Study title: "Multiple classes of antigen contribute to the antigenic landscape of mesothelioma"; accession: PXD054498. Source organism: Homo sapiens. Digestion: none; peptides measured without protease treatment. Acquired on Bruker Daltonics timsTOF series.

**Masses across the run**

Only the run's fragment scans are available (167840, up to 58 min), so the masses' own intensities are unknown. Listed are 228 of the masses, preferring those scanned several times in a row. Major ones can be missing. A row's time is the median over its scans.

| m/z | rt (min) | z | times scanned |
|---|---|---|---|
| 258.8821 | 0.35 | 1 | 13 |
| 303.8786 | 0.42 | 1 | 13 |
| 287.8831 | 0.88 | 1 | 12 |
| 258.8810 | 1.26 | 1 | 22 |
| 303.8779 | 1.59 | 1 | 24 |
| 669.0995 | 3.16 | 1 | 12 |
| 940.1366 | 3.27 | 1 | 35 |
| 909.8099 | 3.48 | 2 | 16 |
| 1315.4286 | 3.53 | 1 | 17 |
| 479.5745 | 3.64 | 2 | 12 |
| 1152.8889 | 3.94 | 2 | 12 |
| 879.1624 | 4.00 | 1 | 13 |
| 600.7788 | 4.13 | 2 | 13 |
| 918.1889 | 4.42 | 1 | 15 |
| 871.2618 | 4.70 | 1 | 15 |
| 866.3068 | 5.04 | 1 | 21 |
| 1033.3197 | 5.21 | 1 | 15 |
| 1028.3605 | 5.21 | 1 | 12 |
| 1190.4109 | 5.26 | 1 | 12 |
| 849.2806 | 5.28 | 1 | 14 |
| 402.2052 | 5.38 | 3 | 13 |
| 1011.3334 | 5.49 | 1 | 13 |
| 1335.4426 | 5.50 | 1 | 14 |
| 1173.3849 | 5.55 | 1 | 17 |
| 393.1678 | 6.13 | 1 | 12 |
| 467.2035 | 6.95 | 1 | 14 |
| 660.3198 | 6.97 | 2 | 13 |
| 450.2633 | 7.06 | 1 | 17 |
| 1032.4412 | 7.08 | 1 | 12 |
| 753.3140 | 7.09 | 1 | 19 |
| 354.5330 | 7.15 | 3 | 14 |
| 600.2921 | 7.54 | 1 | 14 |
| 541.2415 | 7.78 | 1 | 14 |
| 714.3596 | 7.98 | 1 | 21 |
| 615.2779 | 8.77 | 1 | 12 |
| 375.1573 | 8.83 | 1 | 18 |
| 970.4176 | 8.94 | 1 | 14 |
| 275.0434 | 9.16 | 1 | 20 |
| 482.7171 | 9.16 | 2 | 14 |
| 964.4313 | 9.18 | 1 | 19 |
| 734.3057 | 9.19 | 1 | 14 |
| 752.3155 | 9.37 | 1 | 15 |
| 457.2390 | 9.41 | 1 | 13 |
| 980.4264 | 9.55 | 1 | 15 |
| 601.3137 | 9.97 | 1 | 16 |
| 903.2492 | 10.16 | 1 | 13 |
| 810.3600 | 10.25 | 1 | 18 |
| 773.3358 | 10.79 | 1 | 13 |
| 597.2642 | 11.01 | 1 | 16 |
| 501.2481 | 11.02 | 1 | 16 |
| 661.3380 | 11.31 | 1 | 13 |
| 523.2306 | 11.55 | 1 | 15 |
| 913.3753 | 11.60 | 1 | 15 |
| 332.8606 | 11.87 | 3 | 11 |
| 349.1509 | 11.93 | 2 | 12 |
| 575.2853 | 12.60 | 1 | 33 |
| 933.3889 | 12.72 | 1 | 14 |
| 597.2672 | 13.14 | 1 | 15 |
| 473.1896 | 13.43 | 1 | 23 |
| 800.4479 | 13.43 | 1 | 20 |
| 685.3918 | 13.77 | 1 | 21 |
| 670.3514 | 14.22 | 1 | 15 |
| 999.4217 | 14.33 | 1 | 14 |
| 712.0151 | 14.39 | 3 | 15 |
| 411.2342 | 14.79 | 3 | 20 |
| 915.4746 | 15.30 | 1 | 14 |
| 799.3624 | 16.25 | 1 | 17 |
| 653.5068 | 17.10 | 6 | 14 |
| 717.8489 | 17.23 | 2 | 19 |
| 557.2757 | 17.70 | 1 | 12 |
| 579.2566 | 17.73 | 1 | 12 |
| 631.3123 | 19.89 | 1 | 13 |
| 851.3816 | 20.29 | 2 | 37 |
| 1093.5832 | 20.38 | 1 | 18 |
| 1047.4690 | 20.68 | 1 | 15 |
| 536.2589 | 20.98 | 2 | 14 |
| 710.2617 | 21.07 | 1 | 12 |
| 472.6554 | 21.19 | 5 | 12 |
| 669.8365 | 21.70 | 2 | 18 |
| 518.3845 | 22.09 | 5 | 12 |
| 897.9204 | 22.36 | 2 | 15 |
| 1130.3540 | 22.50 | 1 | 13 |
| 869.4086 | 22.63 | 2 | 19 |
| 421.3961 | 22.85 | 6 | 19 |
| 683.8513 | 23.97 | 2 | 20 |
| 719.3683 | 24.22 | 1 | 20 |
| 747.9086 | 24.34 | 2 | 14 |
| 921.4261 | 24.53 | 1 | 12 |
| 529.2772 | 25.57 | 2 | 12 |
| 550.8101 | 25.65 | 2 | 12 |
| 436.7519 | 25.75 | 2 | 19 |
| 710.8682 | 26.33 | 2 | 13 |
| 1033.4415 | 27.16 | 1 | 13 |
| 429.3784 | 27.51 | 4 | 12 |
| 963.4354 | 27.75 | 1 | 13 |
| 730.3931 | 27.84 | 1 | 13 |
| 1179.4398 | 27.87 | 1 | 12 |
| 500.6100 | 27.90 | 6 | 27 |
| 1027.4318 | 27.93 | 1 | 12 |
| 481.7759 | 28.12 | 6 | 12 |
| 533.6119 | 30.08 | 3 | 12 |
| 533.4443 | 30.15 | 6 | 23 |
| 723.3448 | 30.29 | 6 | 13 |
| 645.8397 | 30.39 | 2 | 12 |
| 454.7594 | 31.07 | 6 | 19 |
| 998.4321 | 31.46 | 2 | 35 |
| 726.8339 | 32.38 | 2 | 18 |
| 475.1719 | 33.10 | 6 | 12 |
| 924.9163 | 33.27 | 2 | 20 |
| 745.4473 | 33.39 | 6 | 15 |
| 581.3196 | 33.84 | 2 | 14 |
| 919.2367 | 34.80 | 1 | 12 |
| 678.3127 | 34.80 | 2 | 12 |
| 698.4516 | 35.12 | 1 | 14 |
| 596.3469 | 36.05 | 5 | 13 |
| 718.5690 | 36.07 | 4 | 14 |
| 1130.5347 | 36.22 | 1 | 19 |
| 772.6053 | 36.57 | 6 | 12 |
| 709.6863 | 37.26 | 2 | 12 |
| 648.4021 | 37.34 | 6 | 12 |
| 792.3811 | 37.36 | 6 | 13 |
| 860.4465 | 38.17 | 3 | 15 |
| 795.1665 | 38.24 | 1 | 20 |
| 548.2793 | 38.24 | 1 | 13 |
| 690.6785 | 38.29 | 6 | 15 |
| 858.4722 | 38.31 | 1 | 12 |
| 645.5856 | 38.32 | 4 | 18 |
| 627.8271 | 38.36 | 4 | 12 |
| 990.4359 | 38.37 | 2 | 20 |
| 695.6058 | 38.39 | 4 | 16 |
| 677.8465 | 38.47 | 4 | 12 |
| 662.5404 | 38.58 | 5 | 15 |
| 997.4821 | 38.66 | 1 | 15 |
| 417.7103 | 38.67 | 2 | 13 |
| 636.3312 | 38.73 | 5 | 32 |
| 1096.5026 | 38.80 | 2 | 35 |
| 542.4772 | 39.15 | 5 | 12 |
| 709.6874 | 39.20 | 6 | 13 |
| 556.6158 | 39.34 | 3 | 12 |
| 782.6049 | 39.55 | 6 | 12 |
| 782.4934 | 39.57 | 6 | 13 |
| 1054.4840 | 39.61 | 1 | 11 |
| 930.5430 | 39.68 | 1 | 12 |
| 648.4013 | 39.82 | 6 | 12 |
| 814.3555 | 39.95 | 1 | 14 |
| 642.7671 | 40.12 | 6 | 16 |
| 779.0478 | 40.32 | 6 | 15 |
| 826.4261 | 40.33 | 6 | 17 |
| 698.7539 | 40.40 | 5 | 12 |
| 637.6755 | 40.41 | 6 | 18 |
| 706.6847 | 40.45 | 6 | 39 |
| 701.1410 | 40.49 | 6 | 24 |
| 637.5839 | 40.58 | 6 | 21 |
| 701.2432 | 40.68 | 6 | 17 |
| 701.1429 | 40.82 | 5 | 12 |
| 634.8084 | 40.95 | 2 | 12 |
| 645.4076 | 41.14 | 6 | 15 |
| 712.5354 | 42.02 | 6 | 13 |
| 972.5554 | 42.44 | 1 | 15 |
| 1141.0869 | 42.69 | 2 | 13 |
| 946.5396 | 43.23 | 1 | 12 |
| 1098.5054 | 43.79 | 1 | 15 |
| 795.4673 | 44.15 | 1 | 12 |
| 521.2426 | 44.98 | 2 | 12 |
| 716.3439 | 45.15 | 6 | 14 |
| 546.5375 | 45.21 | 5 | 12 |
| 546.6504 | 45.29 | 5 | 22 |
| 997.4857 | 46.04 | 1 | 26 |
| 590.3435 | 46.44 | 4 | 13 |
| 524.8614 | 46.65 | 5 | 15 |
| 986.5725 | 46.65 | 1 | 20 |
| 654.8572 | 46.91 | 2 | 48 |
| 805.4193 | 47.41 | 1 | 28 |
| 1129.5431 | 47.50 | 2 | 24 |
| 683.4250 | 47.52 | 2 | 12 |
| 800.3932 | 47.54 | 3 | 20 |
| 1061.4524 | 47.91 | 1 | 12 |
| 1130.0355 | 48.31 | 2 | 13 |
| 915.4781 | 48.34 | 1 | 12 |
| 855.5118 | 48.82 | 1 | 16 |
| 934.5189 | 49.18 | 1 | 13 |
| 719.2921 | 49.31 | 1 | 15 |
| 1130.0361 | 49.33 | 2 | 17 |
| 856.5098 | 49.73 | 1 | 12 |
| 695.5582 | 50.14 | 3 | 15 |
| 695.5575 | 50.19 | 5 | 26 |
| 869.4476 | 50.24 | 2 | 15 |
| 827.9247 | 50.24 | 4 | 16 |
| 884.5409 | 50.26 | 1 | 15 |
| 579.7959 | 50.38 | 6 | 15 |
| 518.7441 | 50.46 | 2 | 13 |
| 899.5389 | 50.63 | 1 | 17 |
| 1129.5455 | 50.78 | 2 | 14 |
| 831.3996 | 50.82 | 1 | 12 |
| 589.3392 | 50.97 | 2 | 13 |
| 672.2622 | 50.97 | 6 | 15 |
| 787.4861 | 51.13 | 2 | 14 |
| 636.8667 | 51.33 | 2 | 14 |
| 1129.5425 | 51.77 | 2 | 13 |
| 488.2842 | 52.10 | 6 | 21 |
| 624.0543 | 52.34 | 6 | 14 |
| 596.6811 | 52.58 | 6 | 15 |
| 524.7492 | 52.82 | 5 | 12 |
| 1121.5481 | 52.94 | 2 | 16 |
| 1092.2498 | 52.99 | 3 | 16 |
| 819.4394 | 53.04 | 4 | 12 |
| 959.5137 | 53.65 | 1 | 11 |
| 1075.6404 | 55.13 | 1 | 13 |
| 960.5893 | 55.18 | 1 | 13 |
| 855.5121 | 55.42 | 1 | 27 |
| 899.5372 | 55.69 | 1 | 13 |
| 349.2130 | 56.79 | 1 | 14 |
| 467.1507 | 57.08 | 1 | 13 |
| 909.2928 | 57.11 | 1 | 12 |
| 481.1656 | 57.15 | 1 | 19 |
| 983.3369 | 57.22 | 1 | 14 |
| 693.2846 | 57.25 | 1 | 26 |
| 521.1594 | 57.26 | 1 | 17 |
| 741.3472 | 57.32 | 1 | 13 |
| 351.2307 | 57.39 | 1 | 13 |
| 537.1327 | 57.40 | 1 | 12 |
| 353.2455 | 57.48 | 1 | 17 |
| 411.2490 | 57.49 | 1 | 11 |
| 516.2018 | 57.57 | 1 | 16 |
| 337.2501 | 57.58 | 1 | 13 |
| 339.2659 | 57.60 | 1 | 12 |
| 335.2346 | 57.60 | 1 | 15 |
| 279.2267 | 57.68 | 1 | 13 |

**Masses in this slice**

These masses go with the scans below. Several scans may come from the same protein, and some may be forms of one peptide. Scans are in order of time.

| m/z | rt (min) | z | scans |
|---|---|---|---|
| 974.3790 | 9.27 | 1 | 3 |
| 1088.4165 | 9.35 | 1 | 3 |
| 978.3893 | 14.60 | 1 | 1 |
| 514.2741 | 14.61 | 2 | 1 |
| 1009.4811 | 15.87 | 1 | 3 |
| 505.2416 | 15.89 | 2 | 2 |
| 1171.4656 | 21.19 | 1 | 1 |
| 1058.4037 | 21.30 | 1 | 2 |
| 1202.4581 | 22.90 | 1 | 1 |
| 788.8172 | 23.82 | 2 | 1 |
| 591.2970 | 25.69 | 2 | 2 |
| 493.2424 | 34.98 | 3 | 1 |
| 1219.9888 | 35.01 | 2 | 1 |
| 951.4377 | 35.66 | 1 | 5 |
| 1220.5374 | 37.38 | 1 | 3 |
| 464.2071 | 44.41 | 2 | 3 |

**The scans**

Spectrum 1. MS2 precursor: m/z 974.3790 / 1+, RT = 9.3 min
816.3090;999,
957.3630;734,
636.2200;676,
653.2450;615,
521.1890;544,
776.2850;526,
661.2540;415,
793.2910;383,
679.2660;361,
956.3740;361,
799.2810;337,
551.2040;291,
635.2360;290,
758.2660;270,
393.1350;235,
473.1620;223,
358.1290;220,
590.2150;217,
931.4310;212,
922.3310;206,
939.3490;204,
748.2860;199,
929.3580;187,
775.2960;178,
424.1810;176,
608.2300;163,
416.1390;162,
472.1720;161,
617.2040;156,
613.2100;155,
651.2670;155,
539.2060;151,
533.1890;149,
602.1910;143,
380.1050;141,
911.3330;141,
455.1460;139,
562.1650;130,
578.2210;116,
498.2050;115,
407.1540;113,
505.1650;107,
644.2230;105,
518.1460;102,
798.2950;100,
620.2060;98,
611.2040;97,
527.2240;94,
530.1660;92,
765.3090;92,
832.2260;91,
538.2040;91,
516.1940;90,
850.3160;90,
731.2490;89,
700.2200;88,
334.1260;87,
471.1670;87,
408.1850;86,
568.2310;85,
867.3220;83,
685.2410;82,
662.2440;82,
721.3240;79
Proposed sequence: SAYGGDQNY
Certainty: 99%
Peak identities: 358.1290 internal-DQN, 393.1350 internal-YGGD, 424.1810 y3, 521.1890 y4-H2O, 533.1890 b6-H2O, 539.2060 y4, 551.2040 b6, 578.2210 y5-H2O, 635.2360 y6-H2O, 636.2200 y6-NH3, 651.2670 a7, 653.2450 y6, 661.2540 b7-H2O, 662.2440 b7-NH3, 679.2660 b7, 765.3090 a8, 775.2960 b8-H2O, 776.2850 b8-NH3, 793.2910 b8, 798.2950 y7-H2O, 799.2810 y7-NH3, 816.3090 y7, 956.3740 p-H2O, 957.3630 p-NH3

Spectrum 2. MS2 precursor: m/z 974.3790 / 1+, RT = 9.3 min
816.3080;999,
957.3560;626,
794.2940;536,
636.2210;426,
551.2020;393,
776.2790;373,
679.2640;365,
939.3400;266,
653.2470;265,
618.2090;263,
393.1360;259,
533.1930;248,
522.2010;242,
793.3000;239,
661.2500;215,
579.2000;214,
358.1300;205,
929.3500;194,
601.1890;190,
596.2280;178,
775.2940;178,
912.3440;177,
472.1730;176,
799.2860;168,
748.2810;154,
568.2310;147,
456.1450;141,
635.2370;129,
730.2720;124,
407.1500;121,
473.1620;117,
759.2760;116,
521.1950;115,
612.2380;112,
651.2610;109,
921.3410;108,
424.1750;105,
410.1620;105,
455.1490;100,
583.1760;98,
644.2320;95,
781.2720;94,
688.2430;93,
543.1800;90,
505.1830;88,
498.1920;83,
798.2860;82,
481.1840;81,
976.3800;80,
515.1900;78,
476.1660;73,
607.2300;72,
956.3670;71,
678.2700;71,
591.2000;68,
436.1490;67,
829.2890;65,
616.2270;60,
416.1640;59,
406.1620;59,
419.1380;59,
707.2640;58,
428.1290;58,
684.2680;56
The same precursor as scan 1 and at about the same time. Shared peaks include scan 1's b6, b7, b8, y3, y6 and y7.
Proposed sequence: SAYGGDQNY
Certainty: 99%
Peak identities: 358.1300 internal-DQN, 393.1360 internal-YGGD, 406.1620 y3-H2O, 424.1750 y3, 521.1950 y4-H2O, 533.1930 b6-H2O, 551.2020 b6, 579.2000 y5-NH3, 596.2280 y5, 635.2370 y6-H2O, 636.2210 y6-NH3, 651.2610 a7, 653.2470 y6, 661.2500 b7-H2O, 679.2640 b7, 775.2940 b8-H2O, 776.2790 b8-NH3, 793.3000 b8, 798.2860 y7-H2O, 799.2860 y7-NH3, 816.3080 y7, 956.3670 p-H2O, 957.3560 p-NH3

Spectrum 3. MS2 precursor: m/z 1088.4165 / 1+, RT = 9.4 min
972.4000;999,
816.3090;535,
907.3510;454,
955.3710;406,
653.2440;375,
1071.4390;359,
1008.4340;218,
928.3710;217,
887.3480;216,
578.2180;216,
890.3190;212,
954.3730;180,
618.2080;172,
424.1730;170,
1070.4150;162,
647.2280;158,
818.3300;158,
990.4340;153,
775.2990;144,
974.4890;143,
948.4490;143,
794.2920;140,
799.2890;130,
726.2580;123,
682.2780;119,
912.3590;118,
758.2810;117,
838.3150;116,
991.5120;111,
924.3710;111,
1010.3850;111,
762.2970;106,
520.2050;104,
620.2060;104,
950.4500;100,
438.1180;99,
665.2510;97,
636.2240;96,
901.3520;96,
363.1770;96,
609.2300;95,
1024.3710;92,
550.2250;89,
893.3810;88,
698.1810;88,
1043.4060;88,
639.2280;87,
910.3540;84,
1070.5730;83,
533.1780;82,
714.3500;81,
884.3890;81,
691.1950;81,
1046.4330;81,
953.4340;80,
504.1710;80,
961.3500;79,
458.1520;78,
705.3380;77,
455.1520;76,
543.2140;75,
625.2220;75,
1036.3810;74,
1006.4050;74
Relative to scan 1, this peptide measures about 114.04 Da heavier. Shared peaks include scan 1's y3, y6 and y7. Moved by the same mass: scan 1's b6 to 665.2510 (b7 here).
Proposed sequence: NSAYGGDQNY
Certainty: 99%
Peak identities: 424.1730 y3, 550.2250 b6, 578.2180 y5-H2O, 636.2240 y6-NH3, 647.2280 b7-H2O, 653.2440 y6, 665.2510 b7, 775.2990 b8-H2O, 799.2890 y7-NH3, 816.3090 y7, 887.3480 y8, 890.3190 b9-NH3, 907.3510 b9, 1070.4150 p-H2O

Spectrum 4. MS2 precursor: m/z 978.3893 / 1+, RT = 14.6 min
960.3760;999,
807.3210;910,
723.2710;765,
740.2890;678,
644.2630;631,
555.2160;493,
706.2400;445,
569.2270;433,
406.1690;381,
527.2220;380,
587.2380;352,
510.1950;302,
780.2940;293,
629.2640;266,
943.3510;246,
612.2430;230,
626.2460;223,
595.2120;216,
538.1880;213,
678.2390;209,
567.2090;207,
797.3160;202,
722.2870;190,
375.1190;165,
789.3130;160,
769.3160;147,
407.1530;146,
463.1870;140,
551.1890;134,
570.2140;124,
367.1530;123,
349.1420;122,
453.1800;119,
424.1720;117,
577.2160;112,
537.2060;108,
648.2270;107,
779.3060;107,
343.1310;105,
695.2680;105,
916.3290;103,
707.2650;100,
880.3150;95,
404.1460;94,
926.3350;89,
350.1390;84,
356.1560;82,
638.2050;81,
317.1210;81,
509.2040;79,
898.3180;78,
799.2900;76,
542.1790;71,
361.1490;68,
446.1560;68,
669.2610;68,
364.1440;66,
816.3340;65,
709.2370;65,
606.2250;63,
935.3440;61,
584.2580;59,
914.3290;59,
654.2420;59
Proposed sequence: GNYGYGQGY
Certainty: 99%
Peak identities: 349.1420 y3-H2O, 367.1530 y3, 375.1190 b4-NH3, 406.1690 y4-H2O, 407.1530 y4-NH3, 424.1720 y4, 527.2220 a5, 537.2060 b5-H2O, 538.1880 b5-NH3, 555.2160 b5, 570.2140 y5-NH3, 587.2380 y5, 595.2120 b6-NH3, 612.2430 b6, 644.2630 y6, 722.2870 b7-H2O, 723.2710 b7-NH3, 740.2890 b7, 769.3160 a8, 779.3060 b8-H2O, 780.2940 b8-NH3, 797.3160 b8, 807.3210 y7, 960.3760 p-H2O

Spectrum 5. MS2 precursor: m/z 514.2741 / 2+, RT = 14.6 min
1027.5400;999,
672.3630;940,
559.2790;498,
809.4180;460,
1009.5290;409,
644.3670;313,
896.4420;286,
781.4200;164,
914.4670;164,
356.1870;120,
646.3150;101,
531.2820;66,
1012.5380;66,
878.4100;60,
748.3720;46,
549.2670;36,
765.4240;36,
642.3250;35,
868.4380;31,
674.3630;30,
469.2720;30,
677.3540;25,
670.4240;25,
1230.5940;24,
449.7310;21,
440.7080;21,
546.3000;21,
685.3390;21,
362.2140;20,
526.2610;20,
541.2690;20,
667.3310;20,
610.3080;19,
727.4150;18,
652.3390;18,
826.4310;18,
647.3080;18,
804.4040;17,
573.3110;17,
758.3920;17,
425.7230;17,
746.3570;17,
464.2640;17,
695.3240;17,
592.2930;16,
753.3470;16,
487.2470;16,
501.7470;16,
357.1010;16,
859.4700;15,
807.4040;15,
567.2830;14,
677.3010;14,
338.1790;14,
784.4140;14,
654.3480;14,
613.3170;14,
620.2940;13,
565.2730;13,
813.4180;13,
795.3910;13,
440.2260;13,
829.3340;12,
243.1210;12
Proposed sequence: SRVSEIHSL
Certainty: 99%
Peak identities: 338.1790 y3-H2O, 356.1870 y3, 469.2720 y4, 531.2820 a5, 541.2690 b5-H2O, 559.2790 b5, 644.3670 a6, 654.3480 b6-H2O, 667.3310 y6-H2O, 672.3630 b6, 685.3390 y6, 781.4200 a7, 784.4140 y7, 809.4180 b7, 896.4420 b8, 1027.5400 p

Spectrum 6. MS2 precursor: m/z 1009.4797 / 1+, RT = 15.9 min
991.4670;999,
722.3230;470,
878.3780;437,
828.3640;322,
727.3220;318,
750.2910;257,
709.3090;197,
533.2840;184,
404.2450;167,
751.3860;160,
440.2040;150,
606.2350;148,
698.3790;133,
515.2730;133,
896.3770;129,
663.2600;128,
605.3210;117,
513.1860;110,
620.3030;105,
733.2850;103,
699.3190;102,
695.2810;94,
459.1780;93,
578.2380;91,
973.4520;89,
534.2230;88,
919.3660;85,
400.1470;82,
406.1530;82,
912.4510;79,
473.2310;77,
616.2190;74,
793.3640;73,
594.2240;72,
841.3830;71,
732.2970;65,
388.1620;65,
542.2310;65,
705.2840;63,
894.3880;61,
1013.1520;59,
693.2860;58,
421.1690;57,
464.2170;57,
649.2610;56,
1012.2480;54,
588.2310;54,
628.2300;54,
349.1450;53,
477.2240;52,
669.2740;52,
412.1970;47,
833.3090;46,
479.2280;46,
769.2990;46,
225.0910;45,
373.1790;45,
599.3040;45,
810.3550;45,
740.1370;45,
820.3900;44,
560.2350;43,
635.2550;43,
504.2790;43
Proposed sequence: EEFAEGSKI
Certainty: 99%
Peak identities: 404.2450 y4, 406.1530 b3, 459.1780 b4-H2O, 515.2730 y5-H2O, 533.2840 y5, 578.2380 a5, 588.2310 b5-H2O, 606.2350 b5, 635.2550 a6, 663.2600 b6, 750.2910 b7, 751.3860 y7, 878.3780 b8, 991.4670 p-H2O

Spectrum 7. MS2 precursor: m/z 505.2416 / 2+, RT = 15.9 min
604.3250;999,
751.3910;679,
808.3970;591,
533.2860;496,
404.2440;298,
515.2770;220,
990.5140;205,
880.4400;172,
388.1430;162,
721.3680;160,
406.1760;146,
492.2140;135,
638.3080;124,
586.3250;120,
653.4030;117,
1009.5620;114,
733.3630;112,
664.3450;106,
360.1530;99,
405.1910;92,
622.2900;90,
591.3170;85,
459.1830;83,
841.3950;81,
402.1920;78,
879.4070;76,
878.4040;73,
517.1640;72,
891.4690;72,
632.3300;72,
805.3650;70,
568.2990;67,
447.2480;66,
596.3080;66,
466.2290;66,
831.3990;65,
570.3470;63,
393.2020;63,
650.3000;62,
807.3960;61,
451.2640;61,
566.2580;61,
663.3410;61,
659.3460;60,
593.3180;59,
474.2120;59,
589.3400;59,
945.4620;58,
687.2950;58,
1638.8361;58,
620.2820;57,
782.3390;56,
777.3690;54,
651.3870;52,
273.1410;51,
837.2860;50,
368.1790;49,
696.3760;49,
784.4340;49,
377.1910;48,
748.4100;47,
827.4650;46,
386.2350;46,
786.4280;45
Same neutral mass as scan 6, in a different charge state and at about the same time. Recurring here: scan 6's y4, y5 and y7.
Proposed sequence: EEFAEGSKI
Certainty: 99%
Peak identities: 386.2350 y4-H2O, 388.1430 b3-H2O, 402.1920 internal-EGSK, 404.2440 y4, 406.1760 b3, 459.1830 b4-H2O, 515.2770 y5-H2O, 533.2860 y5, 586.3250 y6-H2O, 604.3250 y6, 733.3630 y7-H2O, 751.3910 y7, 878.4040 b8, 879.4070 b8 iso1, 880.4400 y8

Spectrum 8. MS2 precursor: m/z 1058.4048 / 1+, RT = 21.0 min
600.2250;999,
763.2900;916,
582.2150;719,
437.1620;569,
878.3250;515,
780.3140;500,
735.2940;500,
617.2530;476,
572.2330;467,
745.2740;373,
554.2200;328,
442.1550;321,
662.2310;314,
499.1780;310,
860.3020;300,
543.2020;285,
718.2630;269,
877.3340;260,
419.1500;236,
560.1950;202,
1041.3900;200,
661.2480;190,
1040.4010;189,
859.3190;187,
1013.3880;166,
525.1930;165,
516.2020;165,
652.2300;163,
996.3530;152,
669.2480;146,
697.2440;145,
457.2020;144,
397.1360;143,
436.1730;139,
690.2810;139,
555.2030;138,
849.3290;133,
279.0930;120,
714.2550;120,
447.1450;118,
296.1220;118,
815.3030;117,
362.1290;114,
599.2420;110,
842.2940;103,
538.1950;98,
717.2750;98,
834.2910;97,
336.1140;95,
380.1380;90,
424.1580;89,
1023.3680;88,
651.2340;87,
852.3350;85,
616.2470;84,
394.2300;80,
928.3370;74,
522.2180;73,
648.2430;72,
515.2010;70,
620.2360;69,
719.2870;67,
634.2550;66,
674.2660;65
Proposed sequence: YDYTGYNY
Certainty: 99%
Peak identities: 279.0930 b2, 296.1220 y2, 362.1290 internal-DYT-H2O, 380.1380 internal-DYT, 436.1730 internal-TGYN, 437.1620 internal-DYTG, 442.1550 b3, 499.1780 y4-NH3, 516.2020 y4, 525.1930 b4-H2O, 543.2020 b4, 572.2330 a5, 582.2150 b5-H2O, 599.2420 y5-H2O, 600.2250 b5, 617.2530 y5, 735.2940 a6, 745.2740 b6-H2O, 763.2900 b6, 780.3140 y6, 849.3290 a7, 859.3190 b7-H2O, 860.3020 b7-NH3, 877.3340 b7, 878.3250 y7-NH3, 1040.4010 p-H2O, 1041.3900 p-NH3

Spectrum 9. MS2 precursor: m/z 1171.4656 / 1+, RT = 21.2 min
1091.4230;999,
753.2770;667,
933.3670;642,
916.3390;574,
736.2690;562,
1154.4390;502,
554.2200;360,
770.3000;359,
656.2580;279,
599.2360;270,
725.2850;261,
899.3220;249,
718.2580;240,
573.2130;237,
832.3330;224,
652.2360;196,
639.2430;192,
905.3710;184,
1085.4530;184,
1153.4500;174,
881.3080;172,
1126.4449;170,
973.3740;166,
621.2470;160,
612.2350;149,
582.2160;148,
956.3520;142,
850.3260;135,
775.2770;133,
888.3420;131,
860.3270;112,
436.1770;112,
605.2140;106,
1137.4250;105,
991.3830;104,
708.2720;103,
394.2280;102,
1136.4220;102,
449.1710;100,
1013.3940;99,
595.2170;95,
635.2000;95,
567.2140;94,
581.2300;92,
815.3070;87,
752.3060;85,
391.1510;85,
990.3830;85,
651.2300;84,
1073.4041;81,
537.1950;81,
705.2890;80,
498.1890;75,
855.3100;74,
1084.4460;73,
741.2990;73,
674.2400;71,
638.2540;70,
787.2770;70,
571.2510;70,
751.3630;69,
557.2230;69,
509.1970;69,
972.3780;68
Proposed sequence: TGYNYGNYGY
Certainty: 99%
Peak identities: 436.1770 b4, 449.1710 internal-NYGN, 498.1890 y4-H2O, 571.2510 a5, 581.2300 b5-H2O, 582.2160 b5-NH3, 599.2360 b5, 638.2540 b6-H2O, 656.2580 b6, 753.2770 b7-NH3, 770.3000 b7, 850.3260 y7, 905.3710 a8, 916.3390 b8-NH3, 933.3670 b8, 972.3780 b9-H2O, 990.3830 b9, 991.3830 b9 iso1, 1013.3940 y8, 1153.4500 p-H2O, 1154.4390 p-NH3

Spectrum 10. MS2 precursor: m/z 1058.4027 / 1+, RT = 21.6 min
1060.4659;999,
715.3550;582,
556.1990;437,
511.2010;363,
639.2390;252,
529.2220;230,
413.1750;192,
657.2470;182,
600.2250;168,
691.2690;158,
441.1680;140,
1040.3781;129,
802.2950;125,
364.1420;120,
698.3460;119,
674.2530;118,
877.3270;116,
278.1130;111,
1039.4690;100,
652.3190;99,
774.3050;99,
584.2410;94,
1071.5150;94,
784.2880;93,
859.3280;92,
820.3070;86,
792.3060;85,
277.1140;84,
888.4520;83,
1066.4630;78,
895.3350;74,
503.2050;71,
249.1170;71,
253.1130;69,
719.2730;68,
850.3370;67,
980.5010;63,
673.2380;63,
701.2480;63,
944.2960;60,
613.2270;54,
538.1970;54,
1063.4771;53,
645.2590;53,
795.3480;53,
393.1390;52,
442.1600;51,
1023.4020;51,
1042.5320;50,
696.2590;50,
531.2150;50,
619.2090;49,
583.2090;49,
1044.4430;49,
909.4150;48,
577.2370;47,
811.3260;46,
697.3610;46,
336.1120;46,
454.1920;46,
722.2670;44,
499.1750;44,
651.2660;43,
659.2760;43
Proposed sequence: YGGYDYTGY
Certainty: 99%
Peak identities: 278.1130 b3, 336.1120 internal-GYD, 393.1390 internal-GGYD, 413.1750 a4, 441.1680 b4, 442.1600 internal-YDY, 499.1750 internal-GYDY, 503.2050 y4, 538.1970 b5-H2O, 556.1990 b5, 600.2250 y5-H2O, 691.2690 a6, 701.2480 b6-H2O, 719.2730 b6, 792.3060 a7, 802.2950 b7-H2O, 820.3070 b7, 859.3280 b8-H2O, 877.3270 b8, 895.3350 y8, 1040.3781 p-H2O

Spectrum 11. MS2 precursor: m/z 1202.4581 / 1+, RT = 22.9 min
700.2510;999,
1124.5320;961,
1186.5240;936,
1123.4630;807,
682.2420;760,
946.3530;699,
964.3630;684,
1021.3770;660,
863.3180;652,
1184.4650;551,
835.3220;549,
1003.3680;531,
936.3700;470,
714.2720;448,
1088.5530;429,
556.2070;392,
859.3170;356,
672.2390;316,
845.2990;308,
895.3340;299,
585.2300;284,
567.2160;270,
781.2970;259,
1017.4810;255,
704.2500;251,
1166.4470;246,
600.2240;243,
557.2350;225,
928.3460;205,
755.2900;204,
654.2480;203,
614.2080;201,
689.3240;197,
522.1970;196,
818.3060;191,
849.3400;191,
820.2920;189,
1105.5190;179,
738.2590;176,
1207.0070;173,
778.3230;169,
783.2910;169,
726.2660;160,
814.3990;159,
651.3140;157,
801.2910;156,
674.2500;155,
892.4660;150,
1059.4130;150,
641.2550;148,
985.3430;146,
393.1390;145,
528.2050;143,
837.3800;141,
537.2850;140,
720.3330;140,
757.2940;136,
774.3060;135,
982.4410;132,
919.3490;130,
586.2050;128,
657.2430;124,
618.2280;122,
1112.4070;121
Against scan 10, this peptide measures about 144.06 Da heavier. The peaks in common include that scan's y8. Moved by the same mass: that scan's b4 to 585.2300 (b6 here), b5 to 700.2510 (b7 here), b6 to 863.3180 (b8 here), b7 to 964.3630 (b9 here), b8 to 1021.3770 (b10 here).
Proposed sequence: SGYGGYDYTGY
Certainty: 99%
Peak identities: 393.1390 internal-GGYD, 557.2350 a6, 567.2160 b6-H2O, 585.2300 b6, 600.2240 y5-H2O, 618.2280 y5, 682.2420 b7-H2O, 700.2510 b7, 781.2970 y6, 820.2920 y7-H2O, 835.3220 a8, 845.2990 b8-H2O, 863.3180 b8, 895.3340 y8, 936.3700 a9, 946.3530 b9-H2O, 964.3630 b9, 1003.3680 b10-H2O, 1021.3770 b10, 1184.4650 p-H2O

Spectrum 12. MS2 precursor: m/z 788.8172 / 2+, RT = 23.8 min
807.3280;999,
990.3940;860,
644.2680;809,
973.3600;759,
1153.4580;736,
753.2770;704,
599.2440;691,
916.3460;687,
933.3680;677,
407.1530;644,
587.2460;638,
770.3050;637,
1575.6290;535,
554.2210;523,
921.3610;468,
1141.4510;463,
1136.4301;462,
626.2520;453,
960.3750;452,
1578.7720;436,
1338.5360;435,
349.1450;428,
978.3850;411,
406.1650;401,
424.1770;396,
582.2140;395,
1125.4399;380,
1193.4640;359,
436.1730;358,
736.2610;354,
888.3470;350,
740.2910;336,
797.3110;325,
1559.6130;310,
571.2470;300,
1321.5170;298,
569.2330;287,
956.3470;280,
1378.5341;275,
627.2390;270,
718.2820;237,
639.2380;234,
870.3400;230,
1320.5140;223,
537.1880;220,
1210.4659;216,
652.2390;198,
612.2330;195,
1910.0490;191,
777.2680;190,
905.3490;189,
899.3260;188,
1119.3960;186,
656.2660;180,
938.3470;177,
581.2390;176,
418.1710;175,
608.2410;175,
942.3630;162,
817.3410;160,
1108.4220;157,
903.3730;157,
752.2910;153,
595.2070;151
Compared with scan 9, this peptide measures about 405.16 Da heavier. Recurring here: scan 9's b4, b5, b6, b7, b8 and b9.
Proposed sequence: TGYNYGNYGYGQGY
Certainty: 99%
Peak identities: 349.1450 y3-H2O, 406.1650 y4-H2O, 407.1530 y4-NH3, 418.1710 b4-H2O, 424.1770 y4, 436.1730 b4, 571.2470 a5, 581.2390 b5-H2O, 582.2140 b5-NH3, 587.2460 y5, 599.2440 b5, 627.2390 y6-NH3, 639.2380 b6-NH3, 644.2680 y6, 656.2660 b6, 752.2910 b7-H2O, 753.2770 b7-NH3, 770.3050 b7, 807.3280 y7, 916.3460 b8-NH3, 921.3610 y8, 933.3680 b8, 973.3600 b9-NH3, 978.3850 y9, 990.3940 b9, 1136.4301 b10-NH3, 1141.4510 y10, 1153.4580 b10, 1193.4640 b11-NH3, 1210.4659 b11, 1320.5140 b12-H2O, 1321.5170 b12-NH3, 1338.5360 b12, 1378.5341 b13-NH3

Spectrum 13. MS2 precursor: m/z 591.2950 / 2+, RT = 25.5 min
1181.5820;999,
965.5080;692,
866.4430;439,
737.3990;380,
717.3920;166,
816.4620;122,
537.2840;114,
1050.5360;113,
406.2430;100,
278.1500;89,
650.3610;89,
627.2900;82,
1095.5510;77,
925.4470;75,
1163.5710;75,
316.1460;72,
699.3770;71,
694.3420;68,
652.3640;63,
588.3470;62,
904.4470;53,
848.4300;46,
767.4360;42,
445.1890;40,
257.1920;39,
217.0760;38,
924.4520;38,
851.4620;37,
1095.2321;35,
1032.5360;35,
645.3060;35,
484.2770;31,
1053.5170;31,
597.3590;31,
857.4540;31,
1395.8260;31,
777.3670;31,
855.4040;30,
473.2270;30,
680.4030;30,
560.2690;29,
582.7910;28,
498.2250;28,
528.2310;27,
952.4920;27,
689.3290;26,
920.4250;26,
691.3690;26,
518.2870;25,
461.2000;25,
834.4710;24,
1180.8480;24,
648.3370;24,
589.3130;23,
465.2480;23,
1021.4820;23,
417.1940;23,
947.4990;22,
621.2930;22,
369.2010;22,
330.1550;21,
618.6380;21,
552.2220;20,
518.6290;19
Proposed sequence: SEVESLMKKM
Certainty: 99%
Peak identities: 217.0760 b2, 257.1920 internal-KK, 278.1500 y2, 316.1460 b3, 369.2010 y6^2, 406.2430 y3, 417.1940 a4, 445.1890 b4, 461.2000 internal-ESLM, 537.2840 y4, 582.7910 p-NH3^2, 627.2900 b6-H2O, 645.3060 b6, 650.3610 y5, 737.3990 y6, 848.4300 y7-H2O, 866.4430 y7, 904.4470 b8, 947.4990 y8-H2O, 965.5080 y8, 1032.5360 b9, 1181.5820 p

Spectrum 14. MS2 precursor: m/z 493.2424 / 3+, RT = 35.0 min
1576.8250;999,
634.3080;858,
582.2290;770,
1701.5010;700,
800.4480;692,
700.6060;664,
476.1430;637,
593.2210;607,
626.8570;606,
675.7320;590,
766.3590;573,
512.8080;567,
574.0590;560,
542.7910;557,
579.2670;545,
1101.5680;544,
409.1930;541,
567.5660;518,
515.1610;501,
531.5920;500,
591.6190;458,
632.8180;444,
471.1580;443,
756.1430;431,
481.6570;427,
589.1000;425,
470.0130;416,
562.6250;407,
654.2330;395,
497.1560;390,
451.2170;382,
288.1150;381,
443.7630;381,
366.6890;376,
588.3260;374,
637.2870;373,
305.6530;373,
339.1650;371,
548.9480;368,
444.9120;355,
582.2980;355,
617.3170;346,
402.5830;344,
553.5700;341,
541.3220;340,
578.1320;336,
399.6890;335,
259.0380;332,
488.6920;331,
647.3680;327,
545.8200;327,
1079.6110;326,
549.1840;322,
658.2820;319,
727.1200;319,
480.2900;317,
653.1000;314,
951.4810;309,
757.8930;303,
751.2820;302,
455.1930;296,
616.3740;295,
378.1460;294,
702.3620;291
Proposed sequence: not identified

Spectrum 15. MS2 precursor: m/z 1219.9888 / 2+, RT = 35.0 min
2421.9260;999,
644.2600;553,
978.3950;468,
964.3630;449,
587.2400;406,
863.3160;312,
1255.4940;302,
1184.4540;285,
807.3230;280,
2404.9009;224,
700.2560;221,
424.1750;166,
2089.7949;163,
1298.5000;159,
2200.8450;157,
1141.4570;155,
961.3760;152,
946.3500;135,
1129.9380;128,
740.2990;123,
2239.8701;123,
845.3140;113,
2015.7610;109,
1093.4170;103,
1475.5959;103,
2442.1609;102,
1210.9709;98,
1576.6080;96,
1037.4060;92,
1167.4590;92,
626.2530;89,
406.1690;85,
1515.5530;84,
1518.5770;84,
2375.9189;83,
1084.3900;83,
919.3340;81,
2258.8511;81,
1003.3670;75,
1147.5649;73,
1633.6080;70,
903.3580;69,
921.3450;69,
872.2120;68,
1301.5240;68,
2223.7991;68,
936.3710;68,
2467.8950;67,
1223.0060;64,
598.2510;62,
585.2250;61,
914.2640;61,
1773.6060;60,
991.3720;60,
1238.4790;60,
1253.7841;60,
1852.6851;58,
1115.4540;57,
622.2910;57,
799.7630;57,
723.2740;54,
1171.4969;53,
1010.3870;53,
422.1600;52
Relative to scan 12, the neutral mass is about 862.34 Da heavier. Recurring here: scan 12's y4, y5, y6, y7, y8, y9 and y10. Shifted by that mass: that scan's b4 to 1298.5000 (b12 here), b6 to 1518.5770 (b14 here), b10 to 2015.7610 (b18 here), b12 to 2200.8450 (b20 here).
Proposed sequence: SGYGGYDYTGYNYGNYGYGQGY
Certainty: 90%
Peak identities: 406.1690 y4-H2O, 422.1600 b5, 424.1750 y4, 585.2250 b6, 587.2400 y5, 644.2600 y6, 700.2560 b7, 807.3230 y7, 845.3140 b8-H2O, 863.3160 b8, 921.3450 y8, 936.3710 a9, 946.3500 b9-H2O, 961.3760 y9-NH3, 964.3630 b9, 978.3950 y9, 1003.3670 b10-H2O, 1141.4570 y10, 1184.4540 b11, 1210.9709 p-H2O^2, 1238.4790 y11-NH3, 1255.4940 y11, 1298.5000 b12, 1475.5959 y13, 1518.5770 b14, 1576.6080 y14, 1852.6851 b17, 2015.7610 b18, 2200.8450 b20, 2239.8701 b21-H2O

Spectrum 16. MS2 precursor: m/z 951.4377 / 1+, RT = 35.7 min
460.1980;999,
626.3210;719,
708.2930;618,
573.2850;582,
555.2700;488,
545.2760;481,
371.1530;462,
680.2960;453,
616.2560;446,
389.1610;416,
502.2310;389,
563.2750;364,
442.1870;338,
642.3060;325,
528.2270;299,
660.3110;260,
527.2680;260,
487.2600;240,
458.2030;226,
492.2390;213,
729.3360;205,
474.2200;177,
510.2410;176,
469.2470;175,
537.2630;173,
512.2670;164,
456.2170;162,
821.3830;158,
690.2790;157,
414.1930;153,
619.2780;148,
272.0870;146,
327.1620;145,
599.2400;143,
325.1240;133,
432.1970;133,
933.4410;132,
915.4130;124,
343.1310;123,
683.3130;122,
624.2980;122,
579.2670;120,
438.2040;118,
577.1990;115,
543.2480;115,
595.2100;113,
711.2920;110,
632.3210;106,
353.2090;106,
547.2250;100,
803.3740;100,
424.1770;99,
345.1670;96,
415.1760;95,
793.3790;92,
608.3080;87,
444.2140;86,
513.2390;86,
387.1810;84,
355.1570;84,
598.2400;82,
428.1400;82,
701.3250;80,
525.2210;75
Proposed sequence: DSSVALSSW
Certainty: 99%
Peak identities: 345.1670 internal-SSVA, 371.1530 b4-H2O, 389.1610 b4, 432.1970 a5, 442.1870 b5-H2O, 460.1980 b5, 492.2390 y4, 555.2700 b6-H2O, 563.2750 y5, 573.2850 b6, 632.3210 a7, 642.3060 b7-H2O, 660.3110 b7, 729.3360 b8-H2O

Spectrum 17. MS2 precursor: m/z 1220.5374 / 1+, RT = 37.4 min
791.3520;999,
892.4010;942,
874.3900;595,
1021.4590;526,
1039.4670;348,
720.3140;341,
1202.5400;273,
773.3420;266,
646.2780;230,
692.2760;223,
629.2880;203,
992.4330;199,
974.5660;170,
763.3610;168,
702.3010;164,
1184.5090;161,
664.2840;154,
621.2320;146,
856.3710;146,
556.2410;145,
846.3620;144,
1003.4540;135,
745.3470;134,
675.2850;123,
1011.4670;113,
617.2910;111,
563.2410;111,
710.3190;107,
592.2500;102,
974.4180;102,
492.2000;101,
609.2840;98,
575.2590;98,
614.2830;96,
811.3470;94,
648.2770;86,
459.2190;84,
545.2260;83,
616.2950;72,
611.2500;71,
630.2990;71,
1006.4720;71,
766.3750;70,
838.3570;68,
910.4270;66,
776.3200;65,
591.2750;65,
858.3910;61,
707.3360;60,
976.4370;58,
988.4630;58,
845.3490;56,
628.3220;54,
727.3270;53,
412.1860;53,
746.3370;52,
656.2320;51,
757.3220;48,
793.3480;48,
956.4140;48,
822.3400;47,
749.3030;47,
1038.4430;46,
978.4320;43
Proposed sequence: EVFTDQATFY
Certainty: 99%
Peak identities: 412.1860 y3-H2O, 492.2000 internal-FTDQ, 592.2500 b5, 629.2880 y5, 630.2990 y5 iso1, 702.3010 b6-H2O, 720.3140 b6, 763.3610 a7, 773.3420 b7-H2O, 791.3520 b7, 874.3900 b8-H2O, 892.4010 b8, 974.4180 y8-H2O, 992.4330 y8, 1011.4670 a9, 1021.4590 b9-H2O, 1039.4670 b9, 1202.5400 p-H2O

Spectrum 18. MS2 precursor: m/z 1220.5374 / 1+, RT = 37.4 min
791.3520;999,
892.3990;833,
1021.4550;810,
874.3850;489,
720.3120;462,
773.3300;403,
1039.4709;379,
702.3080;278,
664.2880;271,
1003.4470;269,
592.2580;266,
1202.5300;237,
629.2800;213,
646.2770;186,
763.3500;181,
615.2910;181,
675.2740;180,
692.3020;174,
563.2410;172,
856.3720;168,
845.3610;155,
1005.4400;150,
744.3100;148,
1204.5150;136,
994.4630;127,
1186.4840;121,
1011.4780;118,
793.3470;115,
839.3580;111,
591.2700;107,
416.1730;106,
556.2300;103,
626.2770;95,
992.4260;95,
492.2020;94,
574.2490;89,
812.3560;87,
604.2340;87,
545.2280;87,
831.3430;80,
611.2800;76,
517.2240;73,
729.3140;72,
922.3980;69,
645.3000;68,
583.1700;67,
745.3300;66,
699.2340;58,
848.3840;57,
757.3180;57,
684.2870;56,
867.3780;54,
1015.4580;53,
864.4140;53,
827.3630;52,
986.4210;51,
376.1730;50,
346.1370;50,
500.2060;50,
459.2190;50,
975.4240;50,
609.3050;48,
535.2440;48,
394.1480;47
Same precursor as scan 17 and at about the same time. Shared peaks include scan 17's b5, b6, b7, b8, b9, y5 and y8.
Proposed sequence: EVFTDQATFY
Certainty: 99%
Peak identities: 416.1730 internal-TDQA, 492.2020 internal-FTDQ, 574.2490 b5-H2O, 592.2580 b5, 611.2800 y5-H2O, 629.2800 y5, 702.3080 b6-H2O, 720.3120 b6, 744.3100 y6, 763.3500 a7, 773.3300 b7-H2O, 791.3520 b7, 827.3630 y7-H2O, 845.3610 y7, 864.4140 a8, 874.3850 b8-H2O, 892.3990 b8, 992.4260 y8, 1011.4780 a9, 1021.4550 b9-H2O, 1039.4709 b9, 1202.5300 p-H2O

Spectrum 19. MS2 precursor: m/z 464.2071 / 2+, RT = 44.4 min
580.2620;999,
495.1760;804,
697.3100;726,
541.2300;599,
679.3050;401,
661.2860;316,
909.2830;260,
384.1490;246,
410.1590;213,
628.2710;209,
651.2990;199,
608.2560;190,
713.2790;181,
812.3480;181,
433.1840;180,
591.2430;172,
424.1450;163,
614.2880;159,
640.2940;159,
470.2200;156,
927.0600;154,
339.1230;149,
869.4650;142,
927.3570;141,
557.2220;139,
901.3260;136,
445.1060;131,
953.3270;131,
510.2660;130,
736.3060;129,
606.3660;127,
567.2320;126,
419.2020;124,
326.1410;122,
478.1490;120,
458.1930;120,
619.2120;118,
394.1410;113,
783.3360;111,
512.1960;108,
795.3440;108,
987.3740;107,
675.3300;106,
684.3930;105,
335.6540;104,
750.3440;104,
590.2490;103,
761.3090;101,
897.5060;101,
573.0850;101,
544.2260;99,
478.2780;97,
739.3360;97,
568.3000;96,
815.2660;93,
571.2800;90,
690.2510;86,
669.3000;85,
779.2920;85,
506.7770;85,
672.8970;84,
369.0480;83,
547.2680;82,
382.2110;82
Proposed sequence: no reliable match

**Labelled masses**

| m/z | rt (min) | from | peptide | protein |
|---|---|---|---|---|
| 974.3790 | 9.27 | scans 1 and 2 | SAYGGDQNY | HNRNPDL |
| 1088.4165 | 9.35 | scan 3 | NSAYGGDQNY | HNRNPDL |
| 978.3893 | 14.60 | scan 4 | GNYGYGQGY | HNRNPDL |
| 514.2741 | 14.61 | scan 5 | SRVSEIHSL | ARHGAP26 |
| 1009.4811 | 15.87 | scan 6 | EEFAEGSKI | HNRNPDL |
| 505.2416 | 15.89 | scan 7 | EEFAEGSKI | HNRNPDL |
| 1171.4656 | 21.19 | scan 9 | TGYNYGNYGY | HNRNPDL |
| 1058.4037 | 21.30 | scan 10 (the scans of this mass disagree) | YGGYDYTGY | HNRNPDL (or a close relative) |
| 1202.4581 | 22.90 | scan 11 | SGYGGYDYTGY | HNRNPDL |
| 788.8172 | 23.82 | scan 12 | TGYNYGNYGYGQGY | HNRNPDL |
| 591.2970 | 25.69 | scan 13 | SEVESLMKKM | ARHGAP26 |
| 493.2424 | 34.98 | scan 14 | not assigned | - |
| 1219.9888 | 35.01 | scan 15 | SGYGGYDYTGYNYGNYGYGQGY | HNRNPDL |
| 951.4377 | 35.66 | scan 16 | DSSVALSSW | PRUNE2 |
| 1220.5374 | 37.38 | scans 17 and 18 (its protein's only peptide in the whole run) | EVFTDQATFY | MKNK1 (rests on one peptide) |
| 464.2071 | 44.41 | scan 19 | not assigned | - |

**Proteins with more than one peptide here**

- Scans 1, 2, 3, 4, 6, 7, 8, 9, 10, 11, 12 and 15: 10 peptides of Heterogeneous nuclear ribonucleoprotein D-like (HNRNPDL, O14979). These scans cover residues 130-138 and 362-393 of its 420 residues. 1 of the peptides could also come from a close relative.
- Scans 5 and 13: 2 peptides of Rho GTPase-activating protein 26 (ARHGAP26, Q9UNA1). These scans cover residues 244-253 and 484-492 of its 814 residues.